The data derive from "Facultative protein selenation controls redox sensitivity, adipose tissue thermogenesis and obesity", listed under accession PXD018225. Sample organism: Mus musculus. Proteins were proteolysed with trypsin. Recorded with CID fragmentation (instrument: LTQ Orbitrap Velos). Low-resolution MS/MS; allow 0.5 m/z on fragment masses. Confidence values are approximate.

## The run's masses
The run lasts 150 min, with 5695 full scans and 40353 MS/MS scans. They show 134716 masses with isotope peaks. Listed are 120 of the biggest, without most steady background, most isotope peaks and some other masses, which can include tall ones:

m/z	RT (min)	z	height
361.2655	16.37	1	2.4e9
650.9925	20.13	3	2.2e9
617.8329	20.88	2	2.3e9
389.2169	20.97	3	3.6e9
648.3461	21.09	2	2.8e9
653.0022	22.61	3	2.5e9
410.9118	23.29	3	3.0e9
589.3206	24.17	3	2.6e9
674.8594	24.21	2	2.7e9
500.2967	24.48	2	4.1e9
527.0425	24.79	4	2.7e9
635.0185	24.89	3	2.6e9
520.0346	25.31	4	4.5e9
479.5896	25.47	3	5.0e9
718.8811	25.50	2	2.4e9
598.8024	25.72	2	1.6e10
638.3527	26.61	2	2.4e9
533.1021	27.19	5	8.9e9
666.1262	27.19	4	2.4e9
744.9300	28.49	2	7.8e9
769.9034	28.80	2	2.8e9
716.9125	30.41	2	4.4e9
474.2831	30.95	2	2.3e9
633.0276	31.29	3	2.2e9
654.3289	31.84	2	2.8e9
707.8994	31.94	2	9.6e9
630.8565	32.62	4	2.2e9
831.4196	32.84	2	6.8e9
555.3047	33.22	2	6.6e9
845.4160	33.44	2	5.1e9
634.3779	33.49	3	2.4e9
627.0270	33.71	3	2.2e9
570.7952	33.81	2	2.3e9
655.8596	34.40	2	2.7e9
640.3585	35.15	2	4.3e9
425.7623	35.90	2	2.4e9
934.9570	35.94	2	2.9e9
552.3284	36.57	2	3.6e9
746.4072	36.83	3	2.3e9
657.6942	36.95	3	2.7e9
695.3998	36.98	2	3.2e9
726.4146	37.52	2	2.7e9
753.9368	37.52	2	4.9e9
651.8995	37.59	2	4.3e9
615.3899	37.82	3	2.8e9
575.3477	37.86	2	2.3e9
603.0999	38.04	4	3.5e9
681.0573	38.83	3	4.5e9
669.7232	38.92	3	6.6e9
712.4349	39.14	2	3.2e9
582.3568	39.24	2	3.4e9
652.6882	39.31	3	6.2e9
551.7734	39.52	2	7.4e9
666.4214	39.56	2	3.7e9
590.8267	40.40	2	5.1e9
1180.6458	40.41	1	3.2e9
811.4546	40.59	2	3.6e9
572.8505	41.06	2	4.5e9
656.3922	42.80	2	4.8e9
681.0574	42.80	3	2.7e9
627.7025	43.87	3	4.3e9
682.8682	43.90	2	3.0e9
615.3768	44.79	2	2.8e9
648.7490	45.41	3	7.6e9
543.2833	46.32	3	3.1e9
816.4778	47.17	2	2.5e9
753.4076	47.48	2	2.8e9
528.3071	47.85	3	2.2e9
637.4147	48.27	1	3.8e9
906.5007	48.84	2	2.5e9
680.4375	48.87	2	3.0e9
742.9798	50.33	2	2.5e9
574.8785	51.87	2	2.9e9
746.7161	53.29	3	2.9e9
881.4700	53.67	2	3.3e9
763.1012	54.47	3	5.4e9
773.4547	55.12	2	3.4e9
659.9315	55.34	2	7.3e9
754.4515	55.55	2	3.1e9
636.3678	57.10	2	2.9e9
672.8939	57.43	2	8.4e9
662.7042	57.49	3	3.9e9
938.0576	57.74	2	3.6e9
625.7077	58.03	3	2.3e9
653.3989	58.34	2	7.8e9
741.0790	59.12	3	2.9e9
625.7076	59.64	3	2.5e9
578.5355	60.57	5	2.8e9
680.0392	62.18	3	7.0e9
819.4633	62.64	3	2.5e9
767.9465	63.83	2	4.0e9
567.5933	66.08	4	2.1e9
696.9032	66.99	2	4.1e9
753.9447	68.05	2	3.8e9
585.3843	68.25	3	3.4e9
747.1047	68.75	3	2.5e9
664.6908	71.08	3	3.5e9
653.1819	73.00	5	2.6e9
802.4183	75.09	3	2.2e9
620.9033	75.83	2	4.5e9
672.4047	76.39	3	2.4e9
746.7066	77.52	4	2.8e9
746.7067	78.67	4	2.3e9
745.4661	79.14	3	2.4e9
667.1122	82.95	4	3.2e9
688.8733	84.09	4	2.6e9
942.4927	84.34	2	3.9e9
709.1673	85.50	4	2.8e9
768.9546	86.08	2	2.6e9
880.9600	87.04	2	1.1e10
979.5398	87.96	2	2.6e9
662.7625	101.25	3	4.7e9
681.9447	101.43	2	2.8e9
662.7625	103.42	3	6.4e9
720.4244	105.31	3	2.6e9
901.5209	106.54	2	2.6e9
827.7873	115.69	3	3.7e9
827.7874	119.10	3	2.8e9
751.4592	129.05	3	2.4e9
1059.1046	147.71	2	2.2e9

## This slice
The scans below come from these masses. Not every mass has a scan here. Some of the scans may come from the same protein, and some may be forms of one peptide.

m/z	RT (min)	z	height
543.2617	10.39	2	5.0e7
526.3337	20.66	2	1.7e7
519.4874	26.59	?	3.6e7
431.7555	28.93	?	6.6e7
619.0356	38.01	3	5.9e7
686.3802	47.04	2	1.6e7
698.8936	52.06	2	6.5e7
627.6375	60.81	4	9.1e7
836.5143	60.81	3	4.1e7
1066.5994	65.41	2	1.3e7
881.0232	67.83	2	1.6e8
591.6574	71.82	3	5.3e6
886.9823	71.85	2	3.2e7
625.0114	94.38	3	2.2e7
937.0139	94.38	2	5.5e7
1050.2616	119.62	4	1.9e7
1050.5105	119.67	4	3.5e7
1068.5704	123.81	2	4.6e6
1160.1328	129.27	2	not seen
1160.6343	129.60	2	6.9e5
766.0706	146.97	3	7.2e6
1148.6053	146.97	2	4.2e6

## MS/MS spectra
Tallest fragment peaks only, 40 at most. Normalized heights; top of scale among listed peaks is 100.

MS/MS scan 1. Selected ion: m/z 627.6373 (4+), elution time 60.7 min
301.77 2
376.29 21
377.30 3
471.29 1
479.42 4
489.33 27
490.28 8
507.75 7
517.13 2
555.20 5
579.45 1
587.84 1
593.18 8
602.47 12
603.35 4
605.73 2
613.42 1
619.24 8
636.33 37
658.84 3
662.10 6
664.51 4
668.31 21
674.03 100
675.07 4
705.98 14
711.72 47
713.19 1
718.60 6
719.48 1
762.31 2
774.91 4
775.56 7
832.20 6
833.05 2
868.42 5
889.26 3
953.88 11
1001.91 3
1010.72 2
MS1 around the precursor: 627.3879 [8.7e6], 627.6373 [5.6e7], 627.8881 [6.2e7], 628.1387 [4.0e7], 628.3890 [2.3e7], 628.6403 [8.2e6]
ID: [TMT6plex]-VHK[TMT6plex]QELELLNNELLK[TMT6plex] (confident, 99%)
Source protein: Angiopoietin-related protein 2 (Angptl2, Q9R045)
Peak identities:
376.29 y(1)
377.30 y(1) isotope
489.33 y(2)
490.28 y(2) isotope
602.47 y(3)
603.35 y(3) isotope
636.33 b(12)^3+
662.10 b(7)^2+
674.03 b(13)^3+
711.72 b(14)^3+
718.60 b(8)^2+
774.91 b(9)^2+
832.20 b(10)^2+
889.26 b(11)^2+
953.88 b(12)^2+

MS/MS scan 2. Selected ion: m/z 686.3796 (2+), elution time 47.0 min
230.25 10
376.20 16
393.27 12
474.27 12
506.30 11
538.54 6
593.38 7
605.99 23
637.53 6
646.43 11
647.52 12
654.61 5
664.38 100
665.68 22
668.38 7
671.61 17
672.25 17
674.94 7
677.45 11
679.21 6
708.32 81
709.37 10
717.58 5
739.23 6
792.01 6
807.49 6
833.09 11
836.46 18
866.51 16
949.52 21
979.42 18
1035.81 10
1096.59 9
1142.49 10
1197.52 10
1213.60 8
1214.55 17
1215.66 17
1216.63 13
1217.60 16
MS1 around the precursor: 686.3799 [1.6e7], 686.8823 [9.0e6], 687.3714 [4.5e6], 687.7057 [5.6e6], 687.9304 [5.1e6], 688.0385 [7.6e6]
ID: [TMT6plex]-YISDQLFTR (confident, 99%)
Source protein: Dynamin-binding protein (Dnmbp, Q6TXD4)
Peak identities:
393.27 b(1)
506.30 b(2)
593.38 b(3)
646.43 y(5)-H2O
664.38 y(5)
677.45 parent-H2O^2+
708.32 b(4)
709.37 b(4) isotope
836.46 b(5)
866.51 y(7)
949.52 b(6)
979.42 y(8)
1096.59 b(7)
1197.52 b(8)

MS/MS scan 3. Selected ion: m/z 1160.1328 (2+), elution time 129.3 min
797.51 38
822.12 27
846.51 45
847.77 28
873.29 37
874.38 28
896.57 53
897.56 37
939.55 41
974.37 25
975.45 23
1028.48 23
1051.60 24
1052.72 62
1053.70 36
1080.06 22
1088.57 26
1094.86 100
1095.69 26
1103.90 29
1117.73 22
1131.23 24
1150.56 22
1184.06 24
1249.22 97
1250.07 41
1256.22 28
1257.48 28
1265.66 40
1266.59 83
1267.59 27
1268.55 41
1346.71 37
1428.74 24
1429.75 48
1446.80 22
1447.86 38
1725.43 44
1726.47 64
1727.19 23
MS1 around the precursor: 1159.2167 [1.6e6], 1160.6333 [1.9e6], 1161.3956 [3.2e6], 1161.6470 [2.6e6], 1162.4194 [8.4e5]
ID: [TMT6plex]-DLGPTLLIHGVTPVTC[Nethylmaleimide]TDL (probable, 90%)
Source protein: Solute carrier family 12 member 9 (Slc12a9, Q99MR3)
Peak identities:
822.12 b(14)^2+
873.29 y(7)
939.55 b(7)
974.37 y(8)
1052.72 b(8)
1053.70 b(8) isotope
1428.74 b(12)-H2O
1446.80 b(12)

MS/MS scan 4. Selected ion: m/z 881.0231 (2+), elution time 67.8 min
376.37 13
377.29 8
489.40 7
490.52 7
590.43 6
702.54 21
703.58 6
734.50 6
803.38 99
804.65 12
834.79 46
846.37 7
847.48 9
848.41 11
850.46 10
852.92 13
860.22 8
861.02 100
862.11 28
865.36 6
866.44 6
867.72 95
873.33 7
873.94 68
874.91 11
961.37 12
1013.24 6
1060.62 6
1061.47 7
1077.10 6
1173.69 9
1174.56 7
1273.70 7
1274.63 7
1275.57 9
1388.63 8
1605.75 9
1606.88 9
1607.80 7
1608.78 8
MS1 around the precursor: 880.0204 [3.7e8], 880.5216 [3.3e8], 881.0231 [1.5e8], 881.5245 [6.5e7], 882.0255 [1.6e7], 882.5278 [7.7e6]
ID: [TMT6plex]-FQAVQISGLDPK[TMT6plex] (likely, 65%); or [TMT6plex]-AALGRMC[Nethylmaleimide]TIIK[TMT6plex] as its M+1 isotope (unlikely, 10%)
Source protein: Peptide deformylase, mitochondrial (Pdf, S4R2K0), if the peptide is right
Peak identities, taking the likeliest candidate:
376.37 y(1)
803.38 b(5)
1060.62 b(8)
1173.69 b(9)
1174.56 b(9) isotope

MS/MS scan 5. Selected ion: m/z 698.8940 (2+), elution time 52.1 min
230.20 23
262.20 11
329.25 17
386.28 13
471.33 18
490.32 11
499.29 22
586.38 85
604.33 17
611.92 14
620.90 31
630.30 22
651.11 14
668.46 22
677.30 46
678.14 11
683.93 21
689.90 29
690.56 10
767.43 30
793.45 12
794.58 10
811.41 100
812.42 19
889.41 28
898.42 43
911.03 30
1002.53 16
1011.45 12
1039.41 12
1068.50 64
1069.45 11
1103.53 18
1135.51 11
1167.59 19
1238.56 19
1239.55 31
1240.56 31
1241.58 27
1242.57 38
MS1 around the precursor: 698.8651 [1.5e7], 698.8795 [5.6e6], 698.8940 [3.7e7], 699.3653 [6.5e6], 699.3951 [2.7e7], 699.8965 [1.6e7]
ID: [TMT6plex]-VGIMYC[Nethylmaleimide]K[TMT6plex] (confident, 99%)
Source protein: Signal-induced proliferation-associated 1-like protein 1 (Sipa1l1, Q8C0T5)
Peak identities:
329.25 b(1)
386.28 b(2)
471.33 a(3)
499.29 b(3)
586.38 y(2)-H2O
604.33 y(2)
630.30 b(4)
689.90 parent-H2O^2+
767.43 y(3)
793.45 b(5)
898.42 y(4)
1011.45 y(5)
1068.50 y(6)
1069.45 y(6) isotope

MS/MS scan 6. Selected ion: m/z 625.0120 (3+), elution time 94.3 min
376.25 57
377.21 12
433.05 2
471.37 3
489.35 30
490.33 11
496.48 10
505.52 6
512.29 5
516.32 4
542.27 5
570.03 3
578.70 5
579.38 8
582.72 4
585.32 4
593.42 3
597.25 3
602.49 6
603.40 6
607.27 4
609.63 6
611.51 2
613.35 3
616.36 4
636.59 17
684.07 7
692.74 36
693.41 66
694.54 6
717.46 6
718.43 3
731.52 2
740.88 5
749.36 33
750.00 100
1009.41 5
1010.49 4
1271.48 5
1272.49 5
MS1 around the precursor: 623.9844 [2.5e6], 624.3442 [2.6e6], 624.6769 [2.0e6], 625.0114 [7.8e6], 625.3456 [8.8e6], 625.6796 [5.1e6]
ID: [TMT6plex]-QGTSGDSFFDLLK[TMT6plex] (confident, 99%)
Source protein: Signal-induced proliferation-associated 1-like protein 1 (Sipa1l1, Q8C0T5)
Peak identities:
376.25 y(1)
377.21 y(1) isotope
471.37 y(2)-H2O
489.35 y(2)
490.33 y(2) isotope
496.48 b(8)-H2O^2+
505.52 b(8)^2+
516.32 b(3)
578.70 b(9)^2+
602.49 y(3)
603.40 b(4)
607.27 y(8)^2+
636.59 b(10)^2+
692.74 b(11)^2+
717.46 y(4)
718.43 y(4) isotope
749.36 b(12)^2+
1009.41 b(8)
1271.48 b(10)
1272.49 b(10) isotope

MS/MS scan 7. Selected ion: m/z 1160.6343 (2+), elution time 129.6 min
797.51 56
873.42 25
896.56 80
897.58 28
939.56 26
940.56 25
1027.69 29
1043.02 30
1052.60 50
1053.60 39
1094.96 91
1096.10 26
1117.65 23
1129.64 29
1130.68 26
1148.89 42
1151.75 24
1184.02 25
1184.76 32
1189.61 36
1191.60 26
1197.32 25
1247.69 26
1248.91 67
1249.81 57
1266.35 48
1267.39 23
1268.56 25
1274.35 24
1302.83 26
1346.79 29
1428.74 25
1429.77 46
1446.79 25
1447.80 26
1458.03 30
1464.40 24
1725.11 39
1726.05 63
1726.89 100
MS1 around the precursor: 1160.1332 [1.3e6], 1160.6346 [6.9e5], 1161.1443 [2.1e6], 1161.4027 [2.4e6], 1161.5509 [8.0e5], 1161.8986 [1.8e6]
ID: [TMT6plex]-DLGPTLLIHGVTPVTC[Nethylmaleimide]TDL as its M+1 isotope (likely, 65%)
Source protein: Solute carrier family 12 member 9 (Slc12a9, Q99MR3), if the peptide is right
Peak identities:
873.42 y(7)
939.56 b(7)
1052.60 b(8)
1053.60 b(8) isotope
1189.61 b(9)
1428.74 b(12)-H2O
1446.79 b(12)
1447.80 b(12) isotope
1726.05 b(15)-H2O

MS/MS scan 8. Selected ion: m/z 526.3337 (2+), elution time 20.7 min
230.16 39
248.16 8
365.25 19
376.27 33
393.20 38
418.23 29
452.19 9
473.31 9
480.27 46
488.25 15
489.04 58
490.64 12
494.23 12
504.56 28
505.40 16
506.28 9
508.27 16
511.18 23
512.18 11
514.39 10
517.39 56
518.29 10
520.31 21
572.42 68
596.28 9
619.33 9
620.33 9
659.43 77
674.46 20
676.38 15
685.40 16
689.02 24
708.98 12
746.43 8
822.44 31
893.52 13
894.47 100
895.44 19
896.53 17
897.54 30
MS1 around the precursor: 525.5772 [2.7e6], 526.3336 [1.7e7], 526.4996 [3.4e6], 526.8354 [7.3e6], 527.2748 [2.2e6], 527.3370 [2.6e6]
ID: no peptide assigned

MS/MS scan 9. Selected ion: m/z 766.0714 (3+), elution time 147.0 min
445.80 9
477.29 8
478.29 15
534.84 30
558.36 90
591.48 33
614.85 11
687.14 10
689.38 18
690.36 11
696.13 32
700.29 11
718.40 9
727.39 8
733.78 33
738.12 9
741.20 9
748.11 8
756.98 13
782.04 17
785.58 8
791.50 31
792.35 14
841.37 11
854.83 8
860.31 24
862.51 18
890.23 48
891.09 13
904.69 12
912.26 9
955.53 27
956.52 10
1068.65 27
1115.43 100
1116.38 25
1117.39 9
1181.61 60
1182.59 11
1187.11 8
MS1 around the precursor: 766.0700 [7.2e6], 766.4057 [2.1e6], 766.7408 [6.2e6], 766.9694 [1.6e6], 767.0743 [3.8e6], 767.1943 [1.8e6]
ID: [TMT6plex]-LLSALC[Nethylmaleimide]ILPQPEDMNER (probable, 90%)
Source protein: Protein diaphanous homolog 1 (Diaph1, O08808)
Peak identities:
445.80 y(7)^2+
534.84 b(7)^2+
558.36 y(9)^2+
591.48 b(8)^2+
614.85 y(10)^2+
727.39 b(5)
785.58 y(12)^2+
890.23 y(7)
891.09 y(7) isotope
955.53 b(6)
956.52 b(6) isotope
1068.65 b(7)
1115.43 y(9)
1116.38 y(9) isotope
1181.61 b(8)
1182.59 b(8) isotope

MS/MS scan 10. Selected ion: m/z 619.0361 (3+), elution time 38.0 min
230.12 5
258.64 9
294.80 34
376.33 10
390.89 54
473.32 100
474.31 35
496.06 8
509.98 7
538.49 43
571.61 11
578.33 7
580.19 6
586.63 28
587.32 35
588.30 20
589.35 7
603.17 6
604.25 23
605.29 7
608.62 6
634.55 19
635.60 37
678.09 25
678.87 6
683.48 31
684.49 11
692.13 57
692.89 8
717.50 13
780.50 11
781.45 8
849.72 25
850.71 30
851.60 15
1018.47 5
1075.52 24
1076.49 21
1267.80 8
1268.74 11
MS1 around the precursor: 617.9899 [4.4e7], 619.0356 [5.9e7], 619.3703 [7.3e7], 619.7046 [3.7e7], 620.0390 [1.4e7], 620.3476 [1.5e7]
ID: [TMT6plex]-SRDVPSFGPPIPK[TMT6plex] (confident, 99%)
Source protein: Signal-induced proliferation-associated 1-like protein 1 (Sipa1l1, Q8C0T5)
Peak identities:
294.80 b(3)^2+
376.33 y(1)
390.89 y(5)^2+
473.32 y(2) or b(2)
509.98 b(7)^2+
538.49 b(8)^2+
634.55 y(10)^2+
635.60 b(10)^2+
683.48 y(4)
684.49 y(4) isotope
692.13 y(11)^2+ or b(11)^2+
780.50 y(5)
1018.47 b(7)
1075.52 b(8)
1076.49 b(8) isotope
1267.80 y(10)

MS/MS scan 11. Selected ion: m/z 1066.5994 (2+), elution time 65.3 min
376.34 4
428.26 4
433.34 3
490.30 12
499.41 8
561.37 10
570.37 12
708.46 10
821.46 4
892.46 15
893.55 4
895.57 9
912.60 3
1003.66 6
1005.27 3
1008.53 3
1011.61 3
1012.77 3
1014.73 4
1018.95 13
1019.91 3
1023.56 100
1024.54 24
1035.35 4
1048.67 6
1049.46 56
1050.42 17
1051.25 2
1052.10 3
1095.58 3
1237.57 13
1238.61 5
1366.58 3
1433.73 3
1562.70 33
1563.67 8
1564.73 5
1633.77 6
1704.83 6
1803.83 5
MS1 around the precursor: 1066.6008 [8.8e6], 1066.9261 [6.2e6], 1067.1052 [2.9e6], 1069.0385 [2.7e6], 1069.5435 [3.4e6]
ID: [TMT6plex]-VVAAPVEPEQLAGPELQR (probable, 90%)
Source protein: Peptide deformylase, mitochondrial (Pdf, S4R2K0)
Peak identities:
428.26 b(2)
499.41 b(3)
570.37 b(4)
895.57 b(7)
1011.61 y(9)
1237.57 y(11)
1238.61 y(11) isotope
1366.58 y(12)
1433.73 b(12)
1562.70 y(14)
1563.67 y(14) isotope
1633.77 y(15)
1704.83 y(16)
1803.83 y(17)

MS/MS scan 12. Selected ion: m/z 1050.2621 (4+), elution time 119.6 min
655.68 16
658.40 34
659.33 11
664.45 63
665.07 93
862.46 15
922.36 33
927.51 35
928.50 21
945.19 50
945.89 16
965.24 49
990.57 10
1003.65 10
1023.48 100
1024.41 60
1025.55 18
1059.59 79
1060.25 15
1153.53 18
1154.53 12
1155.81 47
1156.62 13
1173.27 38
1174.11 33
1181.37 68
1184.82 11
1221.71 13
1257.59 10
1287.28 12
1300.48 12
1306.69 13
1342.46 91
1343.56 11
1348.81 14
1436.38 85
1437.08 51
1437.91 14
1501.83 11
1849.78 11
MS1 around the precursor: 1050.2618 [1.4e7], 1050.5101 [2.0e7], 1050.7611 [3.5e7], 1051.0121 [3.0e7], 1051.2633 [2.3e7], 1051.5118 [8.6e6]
ID: [TMT6plex]-AEIDYSDAPDEFRDPLMDTLMTDPVRLPSGTVMDR (probable, 90%)
Source protein: Ubiquitin conjugation factor E4 B (Ube4b, Q9ES00)
Peak identities:
658.40 b(4)
659.33 b(4) isotope
664.45 y(12)^2+
862.46 y(8)
927.51 b(14)^2+
945.19 y(17)^2+
965.24 y(25)^3+
1023.48 b(7)
1024.41 b(7) isotope
1155.81 b(18)^2+
1173.27 y(21)^2+
1181.37 y(31)^3+
1306.69 b(10)
1436.38 b(23)^2+

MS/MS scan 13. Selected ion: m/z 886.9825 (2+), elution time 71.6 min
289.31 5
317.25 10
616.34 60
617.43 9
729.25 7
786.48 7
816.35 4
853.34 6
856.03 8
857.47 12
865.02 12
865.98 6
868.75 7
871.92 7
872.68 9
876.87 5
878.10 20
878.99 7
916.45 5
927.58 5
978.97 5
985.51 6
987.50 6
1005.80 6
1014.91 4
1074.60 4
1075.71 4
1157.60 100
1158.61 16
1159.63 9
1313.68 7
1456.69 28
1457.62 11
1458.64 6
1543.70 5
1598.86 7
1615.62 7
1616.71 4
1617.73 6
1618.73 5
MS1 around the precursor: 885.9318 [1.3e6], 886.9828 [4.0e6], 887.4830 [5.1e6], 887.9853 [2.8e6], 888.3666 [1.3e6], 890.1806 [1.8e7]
ID: [TMT6plex]-SPSN[Deamidated]GLAQTLNWVR (confident, 98%)
Source protein: Lipase maturation factor 2 (Lmf2, Q8C3X8)
Peak identities:
289.31 a(1)
317.25 b(1)
616.34 b(4)
617.43 b(4) isotope
786.48 b(6)
857.47 b(7)
878.10 parent-H2O^2+
916.45 y(7)
985.51 b(8)
987.50 y(8)
1157.60 y(10)
1158.61 y(10) isotope
1313.68 b(11)
1456.69 y(13)
1457.62 y(13) isotope
1598.86 b(13)

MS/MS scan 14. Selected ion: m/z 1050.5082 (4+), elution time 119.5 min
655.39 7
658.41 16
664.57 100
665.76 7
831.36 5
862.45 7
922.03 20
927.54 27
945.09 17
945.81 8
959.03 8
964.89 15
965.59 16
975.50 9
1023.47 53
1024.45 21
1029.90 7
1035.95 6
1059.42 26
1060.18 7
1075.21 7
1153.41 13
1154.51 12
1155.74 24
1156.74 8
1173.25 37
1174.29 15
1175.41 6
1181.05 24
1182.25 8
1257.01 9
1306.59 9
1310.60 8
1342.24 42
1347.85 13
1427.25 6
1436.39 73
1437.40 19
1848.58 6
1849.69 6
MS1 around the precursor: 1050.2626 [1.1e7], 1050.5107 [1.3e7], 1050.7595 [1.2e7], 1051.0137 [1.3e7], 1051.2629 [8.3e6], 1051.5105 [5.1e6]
ID: [TMT6plex]-AEIDYSDAPDEFRDPLMDTLMTDPVRLPSGTVMDR as its M+1 isotope (possible, 40%)
Source protein: Ubiquitin conjugation factor E4 B (Ube4b, Q9ES00), if the peptide is right
Peak identities:
658.41 b(4)
664.57 y(12)^2+
862.45 y(8)
922.03 y(24)^3+
927.54 b(14)^2+
945.09 y(17)^2+
964.89 y(25)^3+
975.50 y(9)
1023.47 b(7)
1024.45 b(7) isotope
1075.21 b(26)^3+
1155.74 b(18)^2+
1173.25 y(21)^2+
1181.05 y(31)^3+
1257.01 y(33)^3+
1306.59 b(10)
1310.60 y(12)-NH3
1342.24 b(34)^3+
1427.25 b(23)-H2O^2+
1436.39 b(23)^2+

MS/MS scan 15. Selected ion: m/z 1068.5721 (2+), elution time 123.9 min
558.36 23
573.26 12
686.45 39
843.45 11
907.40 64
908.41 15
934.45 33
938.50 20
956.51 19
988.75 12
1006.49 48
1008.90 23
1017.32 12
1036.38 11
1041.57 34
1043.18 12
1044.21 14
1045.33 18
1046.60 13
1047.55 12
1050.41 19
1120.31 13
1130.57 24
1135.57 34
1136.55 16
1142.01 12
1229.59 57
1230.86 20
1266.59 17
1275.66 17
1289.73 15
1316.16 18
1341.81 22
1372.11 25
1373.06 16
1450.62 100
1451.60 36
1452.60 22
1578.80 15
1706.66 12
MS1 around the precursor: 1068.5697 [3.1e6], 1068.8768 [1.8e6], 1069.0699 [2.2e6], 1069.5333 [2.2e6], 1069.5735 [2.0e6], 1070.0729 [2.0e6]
ID: [TMT6plex]-SLQQPSFLVPYMLC[Nethylmaleimide]R (confident, 99%)
Source protein: Ubiquitin conjugation factor E4 B (Ube4b, Q9ES00)
Peak identities:
558.36 b(3)
686.45 b(4)
907.40 y(6)
908.41 y(6) isotope
1006.49 y(7)
1130.57 b(8)
1229.59 b(9)
1266.59 y(9)
1450.62 y(11)
1451.60 y(11) isotope
1578.80 y(12)

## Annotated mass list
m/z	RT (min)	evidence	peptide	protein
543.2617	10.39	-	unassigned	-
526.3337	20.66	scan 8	unassigned	-
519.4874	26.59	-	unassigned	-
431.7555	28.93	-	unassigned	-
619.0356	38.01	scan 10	[TMT6plex]-SRDVPSFGPPIPK[TMT6plex]	Sipa1l1
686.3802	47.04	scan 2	[TMT6plex]-YISDQLFTR	Dnmbp
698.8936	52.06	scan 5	[TMT6plex]-VGIMYC[Nethylmaleimide]K[TMT6plex]	Sipa1l1
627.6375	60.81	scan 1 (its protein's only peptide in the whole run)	[TMT6plex]-VHK[TMT6plex]QELELLNNELLK[TMT6plex]	Angptl2 (rests on one peptide)
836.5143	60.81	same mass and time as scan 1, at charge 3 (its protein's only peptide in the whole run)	[TMT6plex]-VHK[TMT6plex]QELELLNNELLK[TMT6plex]	Angptl2 (rests on one peptide)
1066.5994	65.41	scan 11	[TMT6plex]-VVAAPVEPEQLAGPELQR	Pdf
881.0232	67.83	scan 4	[TMT6plex]-FQAVQISGLDPK[TMT6plex] (uncertain)	Pdf, if the peptide is right
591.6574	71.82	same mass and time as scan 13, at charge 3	[TMT6plex]-SPSN[Deamidated]GLAQTLNWVR	Lmf2
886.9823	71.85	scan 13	[TMT6plex]-SPSN[Deamidated]GLAQTLNWVR	Lmf2
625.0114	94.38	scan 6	[TMT6plex]-QGTSGDSFFDLLK[TMT6plex]	Sipa1l1
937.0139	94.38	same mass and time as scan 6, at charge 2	[TMT6plex]-QGTSGDSFFDLLK[TMT6plex]	Sipa1l1
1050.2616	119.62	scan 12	[TMT6plex]-AEIDYSDAPDEFRDPLMDTLMTDPVRLPSGTVMDR	Ube4b
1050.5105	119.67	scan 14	[TMT6plex]-AEIDYSDAPDEFRDPLMDTLMTDPVRLPSGTVMDR as its M+1 isotope (only a guess)	Ube4b, if the peptide is right
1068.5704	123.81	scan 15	[TMT6plex]-SLQQPSFLVPYMLC[Nethylmaleimide]R	Ube4b
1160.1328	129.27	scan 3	[TMT6plex]-DLGPTLLIHGVTPVTC[Nethylmaleimide]TDL	Slc12a9
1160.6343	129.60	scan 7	[TMT6plex]-DLGPTLLIHGVTPVTC[Nethylmaleimide]TDL as its M+1 isotope (uncertain)	Slc12a9, if the peptide is right
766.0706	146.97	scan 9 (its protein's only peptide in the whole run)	[TMT6plex]-LLSALC[Nethylmaleimide]ILPQPEDMNER	Diaph1 (rests on one peptide)
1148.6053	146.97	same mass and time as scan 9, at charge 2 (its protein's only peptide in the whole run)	[TMT6plex]-LLSALC[Nethylmaleimide]ILPQPEDMNER	Diaph1 (rests on one peptide)

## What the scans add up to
- Scans 5, 6 and 10: 3 peptides of Signal-induced proliferation-associated 1-like protein 1 (Sipa1l1, Q8C0T5). These scans cover residues 215-227, 613-619 and 758-770 of its 1782 residues.
- Scans 12 and 15: 2 peptides of Ubiquitin conjugation factor E4 B (Ube4b, Q9ES00). These scans cover residues 352-366 and 1092-1126 of its 1173 residues. Scan 14 may belong here too.